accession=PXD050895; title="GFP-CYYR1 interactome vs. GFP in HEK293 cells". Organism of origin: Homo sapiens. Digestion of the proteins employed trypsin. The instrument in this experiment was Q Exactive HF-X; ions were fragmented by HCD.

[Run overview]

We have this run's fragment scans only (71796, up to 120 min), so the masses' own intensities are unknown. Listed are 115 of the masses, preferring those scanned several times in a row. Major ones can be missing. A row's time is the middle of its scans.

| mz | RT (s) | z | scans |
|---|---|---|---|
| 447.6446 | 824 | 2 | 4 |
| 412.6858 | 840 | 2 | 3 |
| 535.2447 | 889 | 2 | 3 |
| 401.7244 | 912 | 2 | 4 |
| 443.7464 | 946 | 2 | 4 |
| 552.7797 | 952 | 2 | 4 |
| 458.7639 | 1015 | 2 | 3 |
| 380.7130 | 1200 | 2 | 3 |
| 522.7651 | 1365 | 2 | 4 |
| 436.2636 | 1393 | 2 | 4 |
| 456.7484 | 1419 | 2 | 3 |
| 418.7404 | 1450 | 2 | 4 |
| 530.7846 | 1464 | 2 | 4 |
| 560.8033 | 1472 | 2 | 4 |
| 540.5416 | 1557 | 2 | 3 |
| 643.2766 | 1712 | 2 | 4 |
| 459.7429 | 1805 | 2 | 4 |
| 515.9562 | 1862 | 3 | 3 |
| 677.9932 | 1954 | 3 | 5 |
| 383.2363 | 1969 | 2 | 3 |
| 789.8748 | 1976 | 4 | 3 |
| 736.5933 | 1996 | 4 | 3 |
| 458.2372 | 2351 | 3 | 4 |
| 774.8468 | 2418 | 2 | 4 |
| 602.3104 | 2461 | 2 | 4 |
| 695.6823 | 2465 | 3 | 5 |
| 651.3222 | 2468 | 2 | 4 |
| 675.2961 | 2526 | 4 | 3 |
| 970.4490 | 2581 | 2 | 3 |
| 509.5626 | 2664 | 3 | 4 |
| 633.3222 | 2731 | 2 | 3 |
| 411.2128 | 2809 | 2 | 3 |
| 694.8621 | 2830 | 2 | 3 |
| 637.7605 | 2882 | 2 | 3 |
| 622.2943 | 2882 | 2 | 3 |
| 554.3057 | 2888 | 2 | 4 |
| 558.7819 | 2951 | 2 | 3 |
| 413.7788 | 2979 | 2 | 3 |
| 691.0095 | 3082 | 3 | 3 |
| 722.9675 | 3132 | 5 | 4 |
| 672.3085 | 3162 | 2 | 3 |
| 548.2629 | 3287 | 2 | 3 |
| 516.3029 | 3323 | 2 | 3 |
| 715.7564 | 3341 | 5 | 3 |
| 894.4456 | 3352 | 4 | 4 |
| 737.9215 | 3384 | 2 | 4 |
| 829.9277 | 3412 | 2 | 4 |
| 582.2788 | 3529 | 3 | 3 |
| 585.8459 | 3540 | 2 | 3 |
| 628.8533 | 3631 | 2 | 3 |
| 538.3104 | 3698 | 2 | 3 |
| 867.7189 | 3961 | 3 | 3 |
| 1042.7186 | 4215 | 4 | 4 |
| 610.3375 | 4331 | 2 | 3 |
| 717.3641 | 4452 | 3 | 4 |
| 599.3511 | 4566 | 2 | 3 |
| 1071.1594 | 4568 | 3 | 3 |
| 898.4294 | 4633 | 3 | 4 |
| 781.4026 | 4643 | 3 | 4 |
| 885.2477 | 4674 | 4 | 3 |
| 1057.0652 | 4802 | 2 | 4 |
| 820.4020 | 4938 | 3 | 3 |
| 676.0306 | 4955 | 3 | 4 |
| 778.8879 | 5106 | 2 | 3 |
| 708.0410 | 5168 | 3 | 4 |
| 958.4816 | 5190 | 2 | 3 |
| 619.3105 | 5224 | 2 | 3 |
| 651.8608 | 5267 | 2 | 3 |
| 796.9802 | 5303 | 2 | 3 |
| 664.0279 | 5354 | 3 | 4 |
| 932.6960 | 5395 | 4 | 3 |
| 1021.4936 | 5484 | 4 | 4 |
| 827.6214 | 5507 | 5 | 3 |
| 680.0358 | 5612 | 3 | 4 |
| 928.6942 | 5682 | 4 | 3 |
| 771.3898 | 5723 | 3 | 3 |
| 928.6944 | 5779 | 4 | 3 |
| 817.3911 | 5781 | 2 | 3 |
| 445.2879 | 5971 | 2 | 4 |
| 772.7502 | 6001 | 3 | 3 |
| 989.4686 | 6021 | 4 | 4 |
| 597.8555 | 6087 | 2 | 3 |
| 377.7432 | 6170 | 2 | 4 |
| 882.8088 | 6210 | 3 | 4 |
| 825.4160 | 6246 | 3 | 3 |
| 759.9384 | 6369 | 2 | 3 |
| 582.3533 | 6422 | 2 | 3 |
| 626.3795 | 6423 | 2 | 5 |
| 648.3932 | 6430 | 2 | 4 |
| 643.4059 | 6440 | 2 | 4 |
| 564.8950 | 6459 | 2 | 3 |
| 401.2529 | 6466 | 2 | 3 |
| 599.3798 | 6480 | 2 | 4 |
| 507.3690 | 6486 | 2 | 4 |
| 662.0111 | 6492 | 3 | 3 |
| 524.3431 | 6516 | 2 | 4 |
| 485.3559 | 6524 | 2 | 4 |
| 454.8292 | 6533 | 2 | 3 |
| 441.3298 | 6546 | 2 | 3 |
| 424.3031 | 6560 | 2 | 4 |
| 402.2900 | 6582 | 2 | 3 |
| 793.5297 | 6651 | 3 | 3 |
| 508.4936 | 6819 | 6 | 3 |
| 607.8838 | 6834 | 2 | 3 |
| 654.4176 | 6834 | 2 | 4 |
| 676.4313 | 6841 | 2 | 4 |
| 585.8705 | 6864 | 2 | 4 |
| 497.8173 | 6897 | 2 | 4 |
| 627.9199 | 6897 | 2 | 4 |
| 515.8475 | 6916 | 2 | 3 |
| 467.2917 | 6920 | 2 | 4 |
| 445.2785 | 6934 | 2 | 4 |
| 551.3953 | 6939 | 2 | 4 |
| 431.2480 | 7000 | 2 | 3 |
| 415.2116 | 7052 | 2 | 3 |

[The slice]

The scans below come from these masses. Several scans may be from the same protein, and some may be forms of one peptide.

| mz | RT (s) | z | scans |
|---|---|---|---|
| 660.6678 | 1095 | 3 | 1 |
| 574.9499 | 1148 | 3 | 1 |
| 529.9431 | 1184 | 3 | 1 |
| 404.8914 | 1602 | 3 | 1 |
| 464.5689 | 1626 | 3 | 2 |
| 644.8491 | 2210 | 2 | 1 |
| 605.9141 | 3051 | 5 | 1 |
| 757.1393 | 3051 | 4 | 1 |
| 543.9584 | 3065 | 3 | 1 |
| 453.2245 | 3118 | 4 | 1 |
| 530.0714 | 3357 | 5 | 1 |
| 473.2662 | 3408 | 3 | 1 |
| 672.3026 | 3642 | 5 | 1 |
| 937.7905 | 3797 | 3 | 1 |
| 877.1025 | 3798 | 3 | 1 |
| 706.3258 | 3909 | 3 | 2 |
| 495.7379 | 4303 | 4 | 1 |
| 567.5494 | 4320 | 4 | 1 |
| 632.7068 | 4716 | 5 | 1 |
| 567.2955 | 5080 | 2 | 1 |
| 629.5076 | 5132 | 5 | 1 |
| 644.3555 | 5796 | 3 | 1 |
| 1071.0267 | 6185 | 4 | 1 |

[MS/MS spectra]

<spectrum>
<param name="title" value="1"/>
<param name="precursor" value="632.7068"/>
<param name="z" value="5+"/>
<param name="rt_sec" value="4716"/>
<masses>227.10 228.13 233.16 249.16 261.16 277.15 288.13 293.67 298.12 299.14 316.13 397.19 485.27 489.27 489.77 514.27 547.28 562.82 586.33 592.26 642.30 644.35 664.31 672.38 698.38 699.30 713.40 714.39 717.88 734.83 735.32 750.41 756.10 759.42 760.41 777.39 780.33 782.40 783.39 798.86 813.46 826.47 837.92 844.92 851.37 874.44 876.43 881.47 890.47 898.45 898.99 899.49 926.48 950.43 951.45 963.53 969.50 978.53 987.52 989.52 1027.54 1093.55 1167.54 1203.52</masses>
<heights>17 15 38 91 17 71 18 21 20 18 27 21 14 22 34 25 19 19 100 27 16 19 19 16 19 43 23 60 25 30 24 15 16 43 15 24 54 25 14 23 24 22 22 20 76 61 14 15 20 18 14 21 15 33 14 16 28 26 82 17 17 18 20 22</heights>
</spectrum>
What each peak is: 514.27 = y8^2+, 644.35 = y10^2+, 664.31 = y5, 717.88 = y11^2+, 734.83 = b13^2+, 777.39 = y6, 782.40 = y12^2+, 798.86 = b14^2+, 826.47 = y7-CH4SO, 837.92 = y13-NH3^2+, 890.47 = y7, 963.53 = y8-CH4SO, 1027.54 = y8
Assignment: GHPEFSTNRQQDAQEFFLHLINM[Oxidation]VER, good, 90%

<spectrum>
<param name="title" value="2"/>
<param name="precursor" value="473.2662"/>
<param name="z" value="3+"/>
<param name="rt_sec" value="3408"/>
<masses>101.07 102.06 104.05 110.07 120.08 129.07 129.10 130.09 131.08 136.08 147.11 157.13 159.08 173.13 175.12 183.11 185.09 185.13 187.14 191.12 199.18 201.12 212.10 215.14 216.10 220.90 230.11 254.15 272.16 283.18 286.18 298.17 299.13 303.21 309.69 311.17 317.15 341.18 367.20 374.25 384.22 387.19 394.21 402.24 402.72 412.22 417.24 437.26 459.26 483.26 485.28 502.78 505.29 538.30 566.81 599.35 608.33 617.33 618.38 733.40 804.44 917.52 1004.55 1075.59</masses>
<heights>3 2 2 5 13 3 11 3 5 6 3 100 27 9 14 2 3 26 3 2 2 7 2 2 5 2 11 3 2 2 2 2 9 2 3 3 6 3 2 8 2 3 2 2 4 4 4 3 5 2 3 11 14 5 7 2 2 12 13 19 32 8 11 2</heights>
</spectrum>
What each peak is: 101.07 = int(GA-CO), 104.05 = immonium M, 129.07 = int(GA), 131.08 = int(TG-CO), 157.13 = a2, 159.08 = int(TG), 173.13 = int(SL-CO), 175.12 = y1, 183.11 = int(SL-H2O), 185.13 = b2, 187.14 = int(IT-CO), 201.12 = int(SL), 212.10 = int(TGA-H2O), 215.14 = int(IT), 216.10 = int(GAS), 230.11 = int(TGA), 254.15 = int(ITG-H2O), 272.16 = int(ITG), 286.18 = b3, 303.21 = y2, 309.69 = y5^2+, 317.15 = int(TGAS), 367.20 = y6^2+, 374.25 = y3, 394.21 = y7-NH3^2+, 402.72 = y7^2+, 483.26 = b6-H2O, 502.78 = y9^2+, 505.29 = y4, 538.30 = y10^2+, 566.81 = y11^2+, 608.33 = y12-H2O^2+, 617.33 = y12^2+, 618.38 = y5, 733.40 = y6, 804.44 = y7, 917.52 = y8, 1004.55 = y9, 1075.59 = y10
Assignment: AITGASLADIMAKR, firm, 99%

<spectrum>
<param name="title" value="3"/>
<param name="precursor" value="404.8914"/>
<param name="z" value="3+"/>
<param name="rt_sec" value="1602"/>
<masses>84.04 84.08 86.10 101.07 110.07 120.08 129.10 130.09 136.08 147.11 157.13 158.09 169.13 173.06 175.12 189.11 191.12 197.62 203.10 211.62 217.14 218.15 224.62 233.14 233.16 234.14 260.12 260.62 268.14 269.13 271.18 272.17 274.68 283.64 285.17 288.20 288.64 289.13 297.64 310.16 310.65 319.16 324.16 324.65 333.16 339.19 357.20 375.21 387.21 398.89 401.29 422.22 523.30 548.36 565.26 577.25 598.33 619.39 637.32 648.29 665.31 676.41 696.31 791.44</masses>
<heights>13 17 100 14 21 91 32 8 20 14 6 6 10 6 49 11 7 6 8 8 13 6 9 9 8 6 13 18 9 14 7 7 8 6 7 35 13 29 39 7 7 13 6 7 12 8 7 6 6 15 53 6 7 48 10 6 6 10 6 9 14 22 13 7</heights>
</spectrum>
What each peak is: 84.04 = immonium Q-NH3, 86.10 = immonium L/I, 101.07 = a1, 110.07 = immonium H, 120.08 = immonium F, 158.09 = y1-NH3, 173.06 = int(DG), 175.12 = y1, 203.10 = b3-NH3^2+, 211.62 = b3^2+, 260.12 = b4-H2O^2+, 260.62 = b4-NH3^2+, 268.14 = b2-NH3, 269.13 = b4^2+, 271.18 = y2-NH3, 274.68 = y4^2+, 285.17 = b2, 288.20 = y2, 288.64 = b5-H2O^2+, 289.13 = b5-NH3^2+, 297.64 = b5^2+, 324.16 = b6-H2O^2+, 324.65 = b6-NH3^2+, 333.16 = b6^2+, 398.89 = prec-H2O^3+, 401.29 = y3, 422.22 = b3, 548.36 = y4, 577.25 = b5-NH3, 619.39 = y5, 637.32 = a6, 648.29 = b6-NH3, 665.31 = b6, 676.41 = y6, 791.44 = y7
Assignment: QRHDGAFLIR, firm, 99%

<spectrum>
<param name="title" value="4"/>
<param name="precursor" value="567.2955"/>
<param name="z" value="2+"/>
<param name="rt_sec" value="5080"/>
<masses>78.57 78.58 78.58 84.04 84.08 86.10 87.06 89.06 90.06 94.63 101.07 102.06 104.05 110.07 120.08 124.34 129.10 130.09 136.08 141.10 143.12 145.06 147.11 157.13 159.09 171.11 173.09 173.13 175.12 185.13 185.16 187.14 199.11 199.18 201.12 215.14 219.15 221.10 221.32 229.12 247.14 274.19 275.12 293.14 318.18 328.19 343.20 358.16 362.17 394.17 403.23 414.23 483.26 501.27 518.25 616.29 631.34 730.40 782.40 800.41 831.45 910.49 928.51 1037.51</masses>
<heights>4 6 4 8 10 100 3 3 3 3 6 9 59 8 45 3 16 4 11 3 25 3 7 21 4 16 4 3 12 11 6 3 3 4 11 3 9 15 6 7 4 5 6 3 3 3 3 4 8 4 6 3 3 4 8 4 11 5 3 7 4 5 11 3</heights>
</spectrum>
What each peak is: 86.10 = immonium L/I, 90.06 = y1, 104.05 = immonium M, 157.13 = a2, 185.13 = b2, 221.10 = y2, 343.20 = b4, 414.23 = b5, 483.26 = b6-H2O, 501.27 = b6, 782.40 = b9-H2O, 800.41 = b9
Assignment: AITGASLADIMA, good, 85%

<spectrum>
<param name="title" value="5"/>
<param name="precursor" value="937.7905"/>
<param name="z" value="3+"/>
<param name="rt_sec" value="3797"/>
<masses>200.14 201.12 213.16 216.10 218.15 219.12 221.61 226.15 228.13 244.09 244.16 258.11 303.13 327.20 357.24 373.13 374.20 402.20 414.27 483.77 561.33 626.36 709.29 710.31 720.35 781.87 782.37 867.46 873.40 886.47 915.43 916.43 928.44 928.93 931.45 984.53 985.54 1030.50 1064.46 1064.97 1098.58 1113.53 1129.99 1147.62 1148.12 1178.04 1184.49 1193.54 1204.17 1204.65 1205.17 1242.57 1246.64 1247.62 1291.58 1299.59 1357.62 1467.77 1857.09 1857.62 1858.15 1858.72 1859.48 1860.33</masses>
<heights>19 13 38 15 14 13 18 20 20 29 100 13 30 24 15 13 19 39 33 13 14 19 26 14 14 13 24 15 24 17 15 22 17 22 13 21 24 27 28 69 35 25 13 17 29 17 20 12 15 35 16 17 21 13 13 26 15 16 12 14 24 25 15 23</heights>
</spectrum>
What each peak is: 213.16 = b2, 226.15 = y2-H2O, 244.16 = y2, 327.20 = b3, 357.24 = y3, 373.13 = int(NEE), 561.33 = y5, 931.45 = prec-H2O^3+, 1113.53 = y19^2+, 1178.04 = y20^2+, 1242.57 = y21^2+, 1299.59 = y22^2+
Assignment: VLNEECDQNWYKAELNGKDGFIPK via the M+1 peak, good, 90%

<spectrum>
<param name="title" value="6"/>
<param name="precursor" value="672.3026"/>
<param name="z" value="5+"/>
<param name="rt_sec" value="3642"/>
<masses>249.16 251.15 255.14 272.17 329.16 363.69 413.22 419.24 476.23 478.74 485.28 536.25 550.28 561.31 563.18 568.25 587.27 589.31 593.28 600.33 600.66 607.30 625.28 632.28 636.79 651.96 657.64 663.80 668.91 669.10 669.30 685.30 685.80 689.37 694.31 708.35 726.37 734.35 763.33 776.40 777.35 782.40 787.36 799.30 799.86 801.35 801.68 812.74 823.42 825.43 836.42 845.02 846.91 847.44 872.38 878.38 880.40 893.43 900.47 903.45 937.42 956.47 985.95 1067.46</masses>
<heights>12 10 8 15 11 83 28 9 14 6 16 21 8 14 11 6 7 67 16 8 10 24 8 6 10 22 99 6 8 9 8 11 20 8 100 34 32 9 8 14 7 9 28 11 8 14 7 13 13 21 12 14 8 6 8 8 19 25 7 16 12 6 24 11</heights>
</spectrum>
What each peak is: 251.15 = int(IH), 255.14 = y2-NH3, 272.17 = y2, 329.16 = b3, 363.69 = b6^2+, 413.22 = b7^2+, 419.24 = y3, 476.23 = b4, 478.74 = b8^2+, 536.25 = b9^2+, 550.28 = y4, 561.31 = a5, 587.27 = y15^3+, 589.31 = b5, 593.28 = b10^2+, 607.30 = y5, 625.28 = y16^3+, 636.79 = b11^2+, 657.64 = y17^3+, 685.30 = b12-H2O^2+, 685.80 = b12-NH3^2+, 694.31 = b12^2+, 708.35 = b6-H2O, 726.37 = b6, 787.36 = y14^2+, 799.86 = b14^2+, 825.43 = b7, 845.02 = y22^3+, 880.40 = y15^2+, 937.42 = y16^2+, 956.47 = b8, 985.95 = y17^2+
Assignment: RGDFIHVMDNSDPNWW[Oxidation]KGACHGQT[Dehydrated]GMFPR, tentative, 60%; RGDFIHVMDNSDPNWWKGACHGQT[Dehydrated]GM[Oxidation]FPR, speculative, 15%; RGDFIHVMDNSDPNW[Oxidation]WKGACHGQT[Dehydrated]GMFPR, speculative, 10%; RGDFIHVMDNSDPNWWKGACH[Oxidation]GQT[Dehydrated]GMFPR, speculative, 5%
The fragments leave the site open.

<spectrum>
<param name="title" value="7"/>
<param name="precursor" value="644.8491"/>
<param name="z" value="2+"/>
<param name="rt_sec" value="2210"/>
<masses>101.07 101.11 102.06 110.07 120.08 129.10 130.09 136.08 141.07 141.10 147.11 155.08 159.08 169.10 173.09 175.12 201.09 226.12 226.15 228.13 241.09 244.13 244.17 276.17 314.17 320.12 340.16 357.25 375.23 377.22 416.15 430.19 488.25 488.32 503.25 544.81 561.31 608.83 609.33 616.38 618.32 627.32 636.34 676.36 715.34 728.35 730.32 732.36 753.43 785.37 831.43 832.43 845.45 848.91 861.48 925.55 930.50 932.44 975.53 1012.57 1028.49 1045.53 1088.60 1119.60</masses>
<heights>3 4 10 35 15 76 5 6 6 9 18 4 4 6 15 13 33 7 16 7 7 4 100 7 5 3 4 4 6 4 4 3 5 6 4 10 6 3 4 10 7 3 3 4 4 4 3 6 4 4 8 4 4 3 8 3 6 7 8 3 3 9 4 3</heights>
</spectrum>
What each peak is: 101.11 = immonium K, 102.06 = immonium E, 120.08 = immonium F, 129.10 = y1-H2O, 130.09 = y1-NH3, 147.11 = y1, 173.09 = a2, 201.09 = b2, 226.15 = y2-H2O, 228.13 = int(LN), 244.17 = y2, 314.17 = b3, 320.12 = int(DGF), 357.25 = y3, 544.81 = y10^2+, 609.33 = y11^2+, 636.34 = prec-NH3^2+, 676.36 = y6, 728.35 = b7, 785.37 = b8, 861.48 = y8, 932.44 = b9, 975.53 = y9, 1028.49 = b10-NH3, 1045.53 = b10, 1088.60 = y10
Assignment: AELNGKDGFIPK, firm, 99%
Likely also present: ADKDYHFKVDNDENEHQLSLR (4+), giving 175.12 = y1, 375.23 = y3, 430.19 = b4, 488.32 = y4, 616.38 = y5, 730.32 = b6, 753.43 = y6

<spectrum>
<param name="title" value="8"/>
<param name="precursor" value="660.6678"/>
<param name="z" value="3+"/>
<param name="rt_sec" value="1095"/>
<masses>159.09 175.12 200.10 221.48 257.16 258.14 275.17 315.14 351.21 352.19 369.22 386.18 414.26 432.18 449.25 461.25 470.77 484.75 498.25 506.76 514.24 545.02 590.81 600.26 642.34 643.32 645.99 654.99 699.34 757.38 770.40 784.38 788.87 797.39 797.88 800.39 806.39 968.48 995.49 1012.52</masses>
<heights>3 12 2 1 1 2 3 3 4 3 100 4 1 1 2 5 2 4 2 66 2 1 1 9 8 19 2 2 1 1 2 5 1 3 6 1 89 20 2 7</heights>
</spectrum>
What each peak is: 175.12 = y1, 258.14 = int(KE), 351.21 = y3-H2O, 352.19 = y3-NH3, 369.22 = y3, 414.26 = b3, 449.25 = b7^2+, 484.75 = y10^2+, 498.25 = b8-NH3^2+, 506.76 = b8^2+, 590.81 = b10^2+, 654.99 = prec-NH3^3+, 699.34 = y7, 797.39 = b15-H2O^2+, 797.88 = b15-NH3^2+, 800.39 = y8, 806.39 = b15^2+, 968.48 = y10, 995.49 = b8-NH3, 1012.52 = b8
Assignment: TRRPKEEDPATGTGDPPR, good, 90%

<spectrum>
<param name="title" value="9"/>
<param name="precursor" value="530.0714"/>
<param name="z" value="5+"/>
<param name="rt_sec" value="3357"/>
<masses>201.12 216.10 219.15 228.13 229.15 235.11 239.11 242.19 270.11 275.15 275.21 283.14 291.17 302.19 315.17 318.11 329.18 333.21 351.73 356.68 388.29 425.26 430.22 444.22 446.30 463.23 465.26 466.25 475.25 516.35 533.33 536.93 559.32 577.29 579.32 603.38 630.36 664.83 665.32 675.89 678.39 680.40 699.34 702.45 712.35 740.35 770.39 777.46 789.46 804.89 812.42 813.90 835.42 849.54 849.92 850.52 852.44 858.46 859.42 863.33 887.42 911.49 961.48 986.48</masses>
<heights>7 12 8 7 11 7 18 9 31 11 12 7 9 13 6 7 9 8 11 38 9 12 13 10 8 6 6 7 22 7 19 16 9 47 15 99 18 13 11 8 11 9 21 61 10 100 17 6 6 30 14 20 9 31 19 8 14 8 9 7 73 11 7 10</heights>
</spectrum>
What each peak is: 229.15 = y2-NH3, 333.21 = y3, 446.30 = y4, 463.23 = b8^2+, 466.25 = y9-H2O^2+, 475.25 = y9^2+, 533.33 = y5, 536.93 = y15^3+, 680.40 = y6, 770.39 = b13^2+, 804.89 = y15^2+, 813.90 = b14^2+, 835.42 = y8-NH3, 852.44 = y8
Assignment: QRHDGAFLIRESESAPGDFSLSVK, good, 90%
Likely also present: SRFWYFVSQLKK (3+), giving 275.21 = y2, 388.29 = y3, 516.35 = y4, 577.29 = b4, 603.38 = y5, 702.45 = y6, 740.35 = b5, 887.42 = b6, 986.48 = b7

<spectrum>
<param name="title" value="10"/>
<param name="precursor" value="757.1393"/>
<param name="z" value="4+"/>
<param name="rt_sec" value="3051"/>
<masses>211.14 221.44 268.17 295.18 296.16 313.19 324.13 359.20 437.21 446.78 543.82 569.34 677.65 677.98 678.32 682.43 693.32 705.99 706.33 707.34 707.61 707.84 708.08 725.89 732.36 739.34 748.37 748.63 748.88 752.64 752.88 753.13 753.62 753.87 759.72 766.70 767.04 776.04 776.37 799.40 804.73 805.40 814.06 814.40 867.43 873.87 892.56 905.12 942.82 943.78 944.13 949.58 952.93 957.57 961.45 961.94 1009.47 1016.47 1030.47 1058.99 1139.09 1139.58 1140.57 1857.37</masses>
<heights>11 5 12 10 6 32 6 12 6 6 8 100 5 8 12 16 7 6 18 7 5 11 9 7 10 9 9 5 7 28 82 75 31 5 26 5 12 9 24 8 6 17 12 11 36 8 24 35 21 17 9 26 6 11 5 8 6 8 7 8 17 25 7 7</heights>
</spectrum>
What each peak is: 211.14 = int(PL), 268.17 = int(GPL), 295.18 = b3-H2O, 296.16 = b3-NH3, 313.19 = b3, 324.13 = int(GEH), 359.20 = y3, 437.21 = int(LGEH), 446.78 = y8^2+, 543.82 = y10^2+, 569.34 = y5, 682.43 = y6, 725.89 = y14^2+, 732.36 = b7-NH3, 752.64 = prec-H2O^4+, 752.88 = prec-NH3^4+, 753.13 = prec-NH3^4+ isotope, 759.72 = y21^3+, 805.40 = y22^3+, 867.43 = y24^3+, 892.56 = y8, 905.12 = y25^3+, 942.82 = y26^3+, 949.58 = y9, 961.45 = b18-H2O^2+, 961.94 = b18-NH3^2+, 1030.47 = b19-NH3^2+, 1058.99 = b20-NH3^2+, 1139.09 = y21^2+
Assignment: QAILGEHPSSFRHDGYGSHGPLLPLPSR, good, 90%

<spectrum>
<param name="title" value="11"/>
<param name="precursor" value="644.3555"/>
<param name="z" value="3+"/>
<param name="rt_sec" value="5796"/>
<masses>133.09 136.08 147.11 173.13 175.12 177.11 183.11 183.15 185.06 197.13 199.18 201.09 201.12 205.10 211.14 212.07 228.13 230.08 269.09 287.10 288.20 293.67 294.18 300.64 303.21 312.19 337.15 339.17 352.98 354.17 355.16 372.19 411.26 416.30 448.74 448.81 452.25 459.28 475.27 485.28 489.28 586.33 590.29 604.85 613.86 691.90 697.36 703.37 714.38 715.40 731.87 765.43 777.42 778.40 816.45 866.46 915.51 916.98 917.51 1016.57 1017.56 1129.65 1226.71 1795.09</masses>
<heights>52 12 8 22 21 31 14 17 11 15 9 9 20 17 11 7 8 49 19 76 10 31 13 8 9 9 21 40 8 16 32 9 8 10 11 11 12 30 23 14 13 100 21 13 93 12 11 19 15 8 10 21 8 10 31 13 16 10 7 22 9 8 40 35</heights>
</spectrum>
What each peak is: 147.11 = y1, 212.07 = b2-H2O, 230.08 = b2, 269.09 = b3-H2O, 287.10 = b3, 303.21 = y2, 312.19 = int(PLT), 411.26 = int(VPLT), 475.27 = y4, 590.29 = y5, 604.85 = y11-H2O^2+, 613.86 = y11^2+, 691.90 = y13^2+, 703.37 = y6, 765.43 = y14^2+, 816.45 = y7, 915.51 = y8, 1016.57 = y9, 1129.65 = y10, 1226.71 = y11
Assignment: DNGIFGVPLTVLLDGDRK via the M+2 peak, firm, 99%

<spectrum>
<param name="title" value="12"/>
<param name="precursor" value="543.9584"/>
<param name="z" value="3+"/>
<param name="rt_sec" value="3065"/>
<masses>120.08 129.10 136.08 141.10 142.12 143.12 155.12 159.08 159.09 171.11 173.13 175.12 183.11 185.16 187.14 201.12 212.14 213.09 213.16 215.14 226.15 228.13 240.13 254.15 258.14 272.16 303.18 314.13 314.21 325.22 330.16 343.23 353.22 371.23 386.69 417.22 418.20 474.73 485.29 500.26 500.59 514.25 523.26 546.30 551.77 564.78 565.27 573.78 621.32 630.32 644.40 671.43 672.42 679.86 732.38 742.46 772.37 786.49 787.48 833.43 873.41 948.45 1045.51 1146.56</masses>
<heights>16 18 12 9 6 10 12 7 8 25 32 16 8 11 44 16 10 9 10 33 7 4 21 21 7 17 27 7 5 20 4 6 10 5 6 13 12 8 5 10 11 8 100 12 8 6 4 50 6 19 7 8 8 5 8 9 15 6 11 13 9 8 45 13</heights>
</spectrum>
What each peak is: 143.12 = a2, 159.08 = int(GT), 159.09 = immonium W, 171.11 = b2, 173.13 = int(TV-CO), 175.12 = y1, 183.11 = int(TV-H2O), 185.16 = int(VI-CO), 187.14 = int(IT-CO), 201.12 = int(TV), 213.09 = int(PD), 213.16 = int(VI), 215.14 = int(IT), 240.13 = int(GTV-H2O), 254.15 = b3-H2O, 258.14 = int(GTV), 272.16 = b3, 303.18 = y3, 314.13 = int(TPD), 314.21 = int(TVI), 343.23 = a4, 353.22 = b4-H2O, 371.23 = b4, 417.22 = y7^2+, 418.20 = y4, 474.73 = y8^2+, 514.25 = y9-H2O^2+, 523.26 = y9^2+, 546.30 = y5, 564.78 = y10-H2O^2+, 565.27 = y10-NH3^2+, 573.78 = y10^2+, 621.32 = y11-H2O^2+, 630.32 = y11^2+, 679.86 = y12^2+, 732.38 = y6, 833.43 = y7, 948.45 = y8, 1045.51 = y9, 1146.56 = y10
Assignment: LGTVITPDTWKDGAR, firm, 99%

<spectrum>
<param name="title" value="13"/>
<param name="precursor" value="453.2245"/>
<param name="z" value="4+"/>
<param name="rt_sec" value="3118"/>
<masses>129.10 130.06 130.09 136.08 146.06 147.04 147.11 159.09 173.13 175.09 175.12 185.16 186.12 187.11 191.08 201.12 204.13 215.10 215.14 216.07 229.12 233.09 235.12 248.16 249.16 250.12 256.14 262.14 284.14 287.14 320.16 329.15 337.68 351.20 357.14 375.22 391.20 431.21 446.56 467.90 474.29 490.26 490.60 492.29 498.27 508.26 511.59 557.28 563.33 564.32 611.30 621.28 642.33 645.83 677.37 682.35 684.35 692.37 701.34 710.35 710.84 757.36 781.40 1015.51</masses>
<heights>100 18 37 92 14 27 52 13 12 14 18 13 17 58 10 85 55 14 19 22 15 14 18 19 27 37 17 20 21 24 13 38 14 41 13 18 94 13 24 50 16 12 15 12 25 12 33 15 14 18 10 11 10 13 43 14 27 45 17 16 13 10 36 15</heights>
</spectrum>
What each peak is: 129.10 = y1-H2O, 130.09 = y1-NH3, 136.08 = immonium Y, 147.11 = y1, 159.09 = immonium W, 186.12 = y2-H2O, 187.11 = y2-NH3, 204.13 = y2, 235.12 = int(PH), 250.12 = a2, 256.14 = int(PW-CO), 284.14 = int(PW), 351.20 = y3, 498.27 = y4, 508.26 = y8^2+, 511.59 = y12^3+, 645.83 = y10^2+, 684.35 = y5, 701.34 = y11-H2O^2+, 710.35 = y11^2+, 781.40 = y6, 1015.51 = y8
Assignment: NYIEM[Oxidation]KPHPWFFGK, firm, 99%

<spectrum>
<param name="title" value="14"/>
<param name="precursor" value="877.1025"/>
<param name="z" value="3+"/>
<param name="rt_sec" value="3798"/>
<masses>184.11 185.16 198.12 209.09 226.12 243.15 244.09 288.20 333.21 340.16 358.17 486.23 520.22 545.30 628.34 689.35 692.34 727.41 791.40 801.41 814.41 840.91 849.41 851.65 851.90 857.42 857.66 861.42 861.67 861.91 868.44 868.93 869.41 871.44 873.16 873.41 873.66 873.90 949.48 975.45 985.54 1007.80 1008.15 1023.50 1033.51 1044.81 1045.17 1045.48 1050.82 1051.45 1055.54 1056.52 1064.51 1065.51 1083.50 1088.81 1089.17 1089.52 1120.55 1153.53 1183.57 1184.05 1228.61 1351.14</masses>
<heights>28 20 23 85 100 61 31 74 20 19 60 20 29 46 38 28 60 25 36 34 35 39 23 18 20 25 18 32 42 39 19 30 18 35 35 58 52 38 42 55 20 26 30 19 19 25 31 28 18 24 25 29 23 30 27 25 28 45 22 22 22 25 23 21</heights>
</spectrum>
What each peak is: 333.21 = y3, 520.22 = b4, 840.91 = b15^2+, 975.45 = b18^2+, 1055.54 = y20^2+, 1083.50 = b20-H2O^2+, 1184.05 = b22-NH3^2+
Assignment: [Gln->pyro-Glu]-QRHDGAFLIRESESAPGDFSLSVK, tentative, 60%

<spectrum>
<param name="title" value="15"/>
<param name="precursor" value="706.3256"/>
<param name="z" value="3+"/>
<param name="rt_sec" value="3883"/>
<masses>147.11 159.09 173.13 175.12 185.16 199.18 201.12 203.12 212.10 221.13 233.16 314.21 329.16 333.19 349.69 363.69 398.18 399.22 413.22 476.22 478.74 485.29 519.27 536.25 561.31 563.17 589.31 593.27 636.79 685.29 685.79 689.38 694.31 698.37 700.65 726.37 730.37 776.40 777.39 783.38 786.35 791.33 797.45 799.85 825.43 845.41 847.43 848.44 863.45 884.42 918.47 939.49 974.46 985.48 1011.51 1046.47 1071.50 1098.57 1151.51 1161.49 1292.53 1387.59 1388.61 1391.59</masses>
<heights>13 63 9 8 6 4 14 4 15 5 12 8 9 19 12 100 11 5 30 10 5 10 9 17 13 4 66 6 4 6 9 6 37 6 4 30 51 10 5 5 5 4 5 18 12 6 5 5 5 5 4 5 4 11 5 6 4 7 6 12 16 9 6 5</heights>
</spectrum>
What each peak is: 147.11 = y1, 159.09 = immonium W, 212.10 = int(PN), 329.16 = b3, 333.19 = y2, 363.69 = b6^2+, 398.18 = int(PNW), 413.22 = b7^2+, 476.22 = b4, 478.74 = b8^2+, 519.27 = y3, 536.25 = b9^2+, 561.31 = a5, 589.31 = b5, 593.27 = b10^2+, 636.79 = b11^2+, 685.29 = b12-H2O^2+, 685.79 = b12-NH3^2+, 694.31 = b12^2+, 698.37 = a6, 700.65 = prec-NH3^3+, 726.37 = b6, 730.37 = y5, 791.33 = b14-NH3^2+, 799.85 = b14^2+, 825.43 = b7, 1046.47 = y8, 1071.50 = b9, 1161.49 = y9, 1292.53 = y10, 1387.59 = b12
Assignment: RGDFIHVMDNSDPNWWK, firm, 99%

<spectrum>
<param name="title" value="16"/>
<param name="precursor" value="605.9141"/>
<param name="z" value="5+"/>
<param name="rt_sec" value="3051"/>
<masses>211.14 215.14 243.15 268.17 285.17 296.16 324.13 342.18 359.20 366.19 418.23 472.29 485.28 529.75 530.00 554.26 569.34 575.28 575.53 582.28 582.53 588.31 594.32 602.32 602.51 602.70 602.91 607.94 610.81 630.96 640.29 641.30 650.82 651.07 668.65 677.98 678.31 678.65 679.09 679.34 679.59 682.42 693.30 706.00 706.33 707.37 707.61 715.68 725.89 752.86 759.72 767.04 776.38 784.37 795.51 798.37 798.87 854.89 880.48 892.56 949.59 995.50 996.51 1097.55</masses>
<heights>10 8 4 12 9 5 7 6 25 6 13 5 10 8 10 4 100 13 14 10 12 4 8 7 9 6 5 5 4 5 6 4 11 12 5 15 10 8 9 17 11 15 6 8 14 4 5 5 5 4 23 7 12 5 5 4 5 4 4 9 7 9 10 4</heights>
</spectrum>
Same neutral mass as scan 10, in a different charge state and at about the same time. The peaks in common include that scan's y3, y5, y6, y8, y9, y14^2+ and y21^3+.
What each peak is: 211.14 = int(PL), 268.17 = int(GPL), 285.17 = y5^2+, 296.16 = b3-NH3, 324.13 = int(GEH), 342.18 = y3-NH3, 359.20 = y3, 366.19 = b7-H2O^2+, 472.29 = y4, 569.34 = y5, 575.28 = b11-H2O^2+, 594.32 = b6-H2O, 602.32 = prec-H2O^5+, 602.51 = prec-NH3^5+, 602.70 = prec-NH3^5+ isotope, 602.91 = prec-NH3^5+ 2nd isotope, 682.42 = y6, 725.89 = y14^2+, 759.72 = y21^3+, 795.51 = y7, 892.56 = y8, 949.59 = y9
Assignment: QAILGEHPSSFRHDGYGSHGPLLPLPSR, good, 90%

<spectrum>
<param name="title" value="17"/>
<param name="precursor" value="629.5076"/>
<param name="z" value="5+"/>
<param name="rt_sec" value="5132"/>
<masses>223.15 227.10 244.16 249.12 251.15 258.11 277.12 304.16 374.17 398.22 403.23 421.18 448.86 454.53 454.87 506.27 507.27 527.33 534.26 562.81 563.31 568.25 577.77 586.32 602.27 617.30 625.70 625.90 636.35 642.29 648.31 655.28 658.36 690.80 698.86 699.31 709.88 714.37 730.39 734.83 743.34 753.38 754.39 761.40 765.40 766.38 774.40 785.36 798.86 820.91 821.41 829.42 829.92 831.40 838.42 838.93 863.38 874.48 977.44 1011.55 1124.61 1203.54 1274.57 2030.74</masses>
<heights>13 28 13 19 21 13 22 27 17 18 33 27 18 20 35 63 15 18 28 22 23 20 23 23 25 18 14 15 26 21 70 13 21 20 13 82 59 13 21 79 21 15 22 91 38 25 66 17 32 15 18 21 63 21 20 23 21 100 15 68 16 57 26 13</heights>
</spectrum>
Against scan 1, this peptide measures about 16.00 Da lighter. Recurring here: scan 1's b13^2+ and b14^2+. Shifted by that mass, divided by the ion's charge: that scan's y5 to 648.31, y6 to 761.40, y7 to 874.48, y8 to 1011.55, y8^2+ to 506.27.
What each peak is: 223.15 = int(LH-CO), 227.10 = int(PE), 249.12 = int(EF-CO), 251.15 = int(LH), 258.11 = int(QE), 277.12 = int(EF), 304.16 = y2, 374.17 = int(PEF), 398.22 = int(FLH), 403.23 = y3, 421.18 = b4, 506.27 = y8^2+, 534.26 = y4, 562.81 = y9^2+, 563.31 = y9^2+ isotope, 568.25 = b5, 577.77 = b10^2+, 625.90 = prec-H2O^5+, 636.35 = y10^2+, 648.31 = y5, 655.28 = b6, 690.80 = b12-NH3^2+, 699.31 = b12^2+, 709.88 = y11^2+, 734.83 = b13^2+, 761.40 = y6, 765.40 = y12-H2O^2+, 774.40 = y12^2+, 798.86 = b14^2+, 829.42 = y13-H2O^2+, 829.92 = y13-NH3^2+, 838.42 = y13^2+, 838.93 = y13^2+ isotope, 863.38 = b15^2+, 874.48 = y7, 1011.55 = y8, 1124.61 = y9
Assignment: GHPEFSTNRQQDAQEFFLHLINMVER, firm, 99%

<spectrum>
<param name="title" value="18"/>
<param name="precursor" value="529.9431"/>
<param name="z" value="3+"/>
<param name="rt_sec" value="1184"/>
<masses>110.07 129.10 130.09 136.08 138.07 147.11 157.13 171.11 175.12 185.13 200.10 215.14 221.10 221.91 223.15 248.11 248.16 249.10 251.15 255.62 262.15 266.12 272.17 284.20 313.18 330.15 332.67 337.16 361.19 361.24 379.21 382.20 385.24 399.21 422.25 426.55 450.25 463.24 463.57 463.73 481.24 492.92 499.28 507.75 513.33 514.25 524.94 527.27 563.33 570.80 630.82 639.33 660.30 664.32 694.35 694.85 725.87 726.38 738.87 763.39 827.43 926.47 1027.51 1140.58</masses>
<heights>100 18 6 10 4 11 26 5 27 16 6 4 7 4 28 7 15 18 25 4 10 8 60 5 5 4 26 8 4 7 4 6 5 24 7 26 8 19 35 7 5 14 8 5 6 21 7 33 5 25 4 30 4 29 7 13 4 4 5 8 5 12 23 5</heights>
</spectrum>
What each peak is: 110.07 = immonium H, 129.10 = y1-H2O, 130.09 = y1-NH3, 138.07 = b2^2+, 147.11 = y1, 463.24 = b7-H2O^2+, 463.73 = b7-NH3^2+, 507.75 = b8^2+, 725.87 = y13^2+, 726.38 = y13^2+ isotope
Assignment: HHFRVEHAVAEGAK, fair, 65%

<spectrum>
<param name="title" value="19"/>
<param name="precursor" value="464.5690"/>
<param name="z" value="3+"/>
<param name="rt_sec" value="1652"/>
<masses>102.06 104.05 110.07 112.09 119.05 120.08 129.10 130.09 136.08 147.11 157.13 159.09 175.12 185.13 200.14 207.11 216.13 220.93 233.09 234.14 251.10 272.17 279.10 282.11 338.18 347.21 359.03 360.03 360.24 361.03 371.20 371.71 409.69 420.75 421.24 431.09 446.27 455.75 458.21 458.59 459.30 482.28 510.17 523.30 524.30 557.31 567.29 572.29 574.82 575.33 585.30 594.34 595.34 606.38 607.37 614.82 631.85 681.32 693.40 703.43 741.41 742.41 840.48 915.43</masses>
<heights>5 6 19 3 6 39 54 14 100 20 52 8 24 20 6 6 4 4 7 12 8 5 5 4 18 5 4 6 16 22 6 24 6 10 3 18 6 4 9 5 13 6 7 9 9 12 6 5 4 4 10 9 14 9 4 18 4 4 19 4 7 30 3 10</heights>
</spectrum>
What each peak is: 102.06 = immonium E, 110.07 = immonium H, 129.10 = y1-H2O, 130.09 = y1-NH3, 136.08 = immonium Y, 147.11 = y1, 159.09 = immonium W, 216.13 = y2-H2O, 234.14 = y2, 251.10 = a2, 279.10 = b2, 420.75 = y7^2+, 557.31 = y9^2+, 575.33 = y5, 614.82 = y10^2+, 703.43 = y6, 840.48 = y7
Assignment: YDSWHKEVLSK, firm, 99%

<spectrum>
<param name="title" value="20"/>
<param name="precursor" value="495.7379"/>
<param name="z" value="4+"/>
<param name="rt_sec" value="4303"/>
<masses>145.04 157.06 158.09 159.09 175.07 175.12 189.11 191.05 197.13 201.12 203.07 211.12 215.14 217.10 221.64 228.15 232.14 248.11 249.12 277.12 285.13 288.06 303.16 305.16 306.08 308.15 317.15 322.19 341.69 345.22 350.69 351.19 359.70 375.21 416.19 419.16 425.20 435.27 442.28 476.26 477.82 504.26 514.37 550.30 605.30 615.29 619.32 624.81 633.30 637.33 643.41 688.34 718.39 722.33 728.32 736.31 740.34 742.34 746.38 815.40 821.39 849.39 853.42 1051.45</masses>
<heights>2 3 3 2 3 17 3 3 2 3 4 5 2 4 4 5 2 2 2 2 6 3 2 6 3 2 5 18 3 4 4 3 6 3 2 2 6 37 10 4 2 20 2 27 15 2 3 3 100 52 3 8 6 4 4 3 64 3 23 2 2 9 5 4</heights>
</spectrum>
What each peak is: 158.09 = y1-NH3, 159.09 = immonium W, 175.12 = y1, 221.64 = y4^2+, 232.14 = y2, 285.13 = b2, 345.22 = y3, 442.28 = y4, 624.81 = y10^2+
Assignment: FHNWFDDRAWYPLGR, good, 90%
Likely also present: ARFEELCSDLFR (3+), giving 228.15 = b2, 322.19 = y2, 375.21 = b3, 435.27 = y3, 504.26 = b4, 550.30 = y4, 633.30 = b5, 637.33 = y5, 740.34 = y6, 746.38 = b6, 849.39 = b7, 853.42 = y7, 1051.45 = b9

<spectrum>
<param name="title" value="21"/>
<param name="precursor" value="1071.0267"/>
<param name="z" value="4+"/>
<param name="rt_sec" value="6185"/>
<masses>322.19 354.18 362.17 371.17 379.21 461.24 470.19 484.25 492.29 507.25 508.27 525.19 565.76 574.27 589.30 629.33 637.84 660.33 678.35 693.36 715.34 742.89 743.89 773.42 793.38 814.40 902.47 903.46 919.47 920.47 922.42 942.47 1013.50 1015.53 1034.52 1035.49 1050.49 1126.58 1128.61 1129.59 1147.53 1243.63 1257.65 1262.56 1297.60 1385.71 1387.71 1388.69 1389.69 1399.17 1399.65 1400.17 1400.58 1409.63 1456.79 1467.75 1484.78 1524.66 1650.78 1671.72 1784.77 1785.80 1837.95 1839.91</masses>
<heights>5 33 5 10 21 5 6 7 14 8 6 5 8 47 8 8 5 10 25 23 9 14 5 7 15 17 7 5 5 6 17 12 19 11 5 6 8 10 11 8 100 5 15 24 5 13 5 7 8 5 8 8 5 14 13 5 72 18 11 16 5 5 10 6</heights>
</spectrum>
What each peak is: 322.19 = y2, 354.18 = int(PQQ), 362.17 = int(PTY), 371.17 = b3, 379.21 = y3, 461.24 = int(PTYV), 470.19 = int(DPQE), 484.25 = b4, 492.29 = y4, 508.27 = b8^2+, 525.19 = int(FDFD), 565.76 = y10-NH3^2+, 574.27 = y10^2+, 589.30 = int(PTYVQ), 629.33 = b10^2+, 660.33 = int(PTYVQA), 678.35 = y6, 693.36 = b11^2+, 715.34 = int(PQQPTY), 742.89 = b12^2+, 793.38 = y7, 919.47 = b15^2+, 922.42 = y8, 1015.53 = b8, 1050.49 = y9, 1128.61 = b9, 1147.53 = y10, 1257.65 = b10, 1262.56 = y11, 1385.71 = b11, 1389.69 = y35^3+, 1409.63 = y12, 1456.79 = a12, 1467.75 = b12-NH3, 1484.78 = b12, 1524.66 = y13, 1671.72 = y14, 1837.95 = b15
Assignment: NQQIFLRDIEQVPQQPTYVQALFDFDPQEDGELGFR, firm, 99%

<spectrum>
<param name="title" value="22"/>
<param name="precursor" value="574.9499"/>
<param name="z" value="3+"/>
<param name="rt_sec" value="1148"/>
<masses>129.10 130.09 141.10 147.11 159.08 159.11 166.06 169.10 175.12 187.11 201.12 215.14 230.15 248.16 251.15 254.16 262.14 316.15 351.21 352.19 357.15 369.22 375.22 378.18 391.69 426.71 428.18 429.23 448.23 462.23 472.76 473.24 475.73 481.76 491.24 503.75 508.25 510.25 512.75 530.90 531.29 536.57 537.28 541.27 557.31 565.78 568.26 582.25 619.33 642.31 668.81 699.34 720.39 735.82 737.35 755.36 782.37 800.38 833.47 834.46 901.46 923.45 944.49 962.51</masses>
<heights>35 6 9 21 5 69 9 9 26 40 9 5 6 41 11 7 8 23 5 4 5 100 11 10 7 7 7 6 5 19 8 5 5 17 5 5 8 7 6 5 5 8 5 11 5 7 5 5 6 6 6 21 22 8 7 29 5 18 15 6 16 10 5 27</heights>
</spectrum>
Against scan 8, the neutral mass is about 257.15 Da lighter. Recurring here: that scan's y1, y3, y7 and y8. Shifted by that mass, divided by the ion's charge: that scan's b8 to 755.36 (b6 here), b8^2+ to 378.18 (b6^2+ here), b10^2+ to 462.23 (b8^2+ here).
What each peak is: 175.12 = y1, 254.16 = b2, 351.21 = y3-H2O, 352.19 = y3-NH3, 369.22 = y3, 378.18 = b6^2+, 391.69 = y8-H2O^2+, 426.71 = b7^2+, 462.23 = b8^2+, 475.73 = y10-H2O^2+, 503.75 = b9-H2O^2+, 512.75 = b9^2+, 541.27 = y5, 642.31 = y6, 668.81 = b13-H2O^2+, 699.34 = y7, 737.35 = b6-H2O, 755.36 = b6, 782.37 = y8-H2O, 800.38 = y8, 923.45 = b8
Assignment: RPKEEDPATGTGDPPR, firm, 99%
Likely also present: SVEITKQDTK (2+), giving 147.11 = y1, 187.11 = b2, 248.16 = y2, 316.15 = b3, 429.23 = b4, 491.24 = y4, 619.33 = y5, 720.39 = y6, 833.47 = y7, 901.46 = b8, 962.51 = y8

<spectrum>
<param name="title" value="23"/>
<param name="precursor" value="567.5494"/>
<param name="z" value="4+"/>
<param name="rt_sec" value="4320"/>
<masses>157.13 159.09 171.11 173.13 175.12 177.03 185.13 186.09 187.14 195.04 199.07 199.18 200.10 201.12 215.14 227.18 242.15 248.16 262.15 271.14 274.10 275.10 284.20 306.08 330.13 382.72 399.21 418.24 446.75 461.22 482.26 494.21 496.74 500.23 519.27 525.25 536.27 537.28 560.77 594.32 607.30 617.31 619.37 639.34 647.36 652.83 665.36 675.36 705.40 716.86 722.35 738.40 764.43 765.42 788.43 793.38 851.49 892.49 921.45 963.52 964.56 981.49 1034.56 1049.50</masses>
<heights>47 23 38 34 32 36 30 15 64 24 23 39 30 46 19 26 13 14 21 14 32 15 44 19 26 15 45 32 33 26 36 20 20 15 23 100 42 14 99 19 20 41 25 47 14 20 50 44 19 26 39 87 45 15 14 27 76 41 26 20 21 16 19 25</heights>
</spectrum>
What each peak is: 157.13 = int(LA-CO), 159.09 = immonium W, 175.12 = y1, 185.13 = int(LA), 186.09 = int(GAG), 200.10 = int(AGA), 242.15 = int(AAV), 262.15 = y2, 271.14 = int(AGAA), 399.21 = y3, 461.22 = y8^2+, 496.74 = y9^2+, 525.25 = y10^2+, 536.27 = y4, 560.77 = y11^2+, 594.32 = b7, 617.31 = y12^2+, 647.36 = b8-H2O, 652.83 = y13^2+, 665.36 = b8, 716.86 = y15^2+, 722.35 = y5, 764.43 = b9, 793.38 = y6, 892.49 = b11, 921.45 = y8, 963.52 = b12, 1034.56 = b13, 1049.50 = y10
Assignment: SPGPLAAAVAGAALAGAGAAWHHSR, good, 95%
Likely also present: GIILVYDITK (2+), giving 171.11 = b2, 248.16 = y2, 284.20 = b3, 639.34 = y5, 738.40 = y6, 851.49 = y7, 964.56 = y8

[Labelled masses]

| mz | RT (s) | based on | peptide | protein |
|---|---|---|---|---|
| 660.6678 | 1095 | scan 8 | TRRPKEEDPATGTGDPPR | USP5 |
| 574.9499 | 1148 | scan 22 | RPKEEDPATGTGDPPR | USP5 |
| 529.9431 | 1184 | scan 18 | HHFRVEHAVAEGAK (uncertain) | PKN1, if the peptide is right |
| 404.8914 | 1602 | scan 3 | QRHDGAFLIR | GRB2 |
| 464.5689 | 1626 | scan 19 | YDSWHKEVLSK | DYNC1H1 |
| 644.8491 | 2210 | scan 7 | AELNGKDGFIPK | GRB2 |
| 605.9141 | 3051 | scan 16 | QAILGEHPSSFRHDGYGSHGPLLPLPSR | HNRNPLL |
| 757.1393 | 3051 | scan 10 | QAILGEHPSSFRHDGYGSHGPLLPLPSR | HNRNPLL |
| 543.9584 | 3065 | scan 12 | LGTVITPDTWKDGAR | CRIPT |
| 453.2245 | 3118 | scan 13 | NYIEM[Oxidation]KPHPWFFGK | GRB2 |
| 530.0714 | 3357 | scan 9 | QRHDGAFLIRESESAPGDFSLSVK | GRB2 |
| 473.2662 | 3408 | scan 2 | AITGASLADIMAKR | RPL24 |
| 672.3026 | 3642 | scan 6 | RGDFIHVMDNSDPNWW[Oxidation]KGACHGQT[Dehydrated]GMFPR (site uncertain) | GRB2 |
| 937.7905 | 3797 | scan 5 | VLNEECDQNWYKAELNGKDGFIPK via the M+1 peak | GRB2 |
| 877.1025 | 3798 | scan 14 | [Gln->pyro-Glu]-QRHDGAFLIRESESAPGDFSLSVK (uncertain) | GRB2, if the peptide is right |
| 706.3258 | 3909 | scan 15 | RGDFIHVMDNSDPNWWK | GRB2 |
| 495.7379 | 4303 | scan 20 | FHNWFDDRAWYPLGR | STT3A |
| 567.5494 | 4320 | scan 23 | SPGPLAAAVAGAALAGAGAAWHHSR | MICU2 |
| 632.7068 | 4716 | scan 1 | GHPEFSTNRQQDAQEFFLHLINM[Oxidation]VER | USP5 |
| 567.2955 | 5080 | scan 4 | AITGASLADIMA | RPL24 |
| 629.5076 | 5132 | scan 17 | GHPEFSTNRQQDAQEFFLHLINMVER | USP5 |
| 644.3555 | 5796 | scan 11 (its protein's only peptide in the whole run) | DNGIFGVPLTVLLDGDRK via the M+2 peak | ARHGAP28 (rests on one peptide) |
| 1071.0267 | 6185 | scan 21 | NQQIFLRDIEQVPQQPTYVQALFDFDPQEDGELGFR | GRB2 |

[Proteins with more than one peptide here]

- Scans 1, 8, 17 and 22: 3 peptides of Ubiquitin carboxyl-terminal hydrolase 5 (USP5, P45974). These scans cover residues 76-93 and 424-449 of its 858 residues.
- Scans 2 and 4: 2 peptides of Large ribosomal subunit protein eL24 (RPL24, P83731). These scans cover residues 81-94 of its 157 residues.
- Scans 3, 5, 6, 7, 9, 13, 15 and 21: 8 peptides of Growth factor receptor-bound protein 2 (GRB2, P62993). These scans cover residues 27-64, 77-100 and 143-207 of its 217 residues. Scan 14 may belong here too.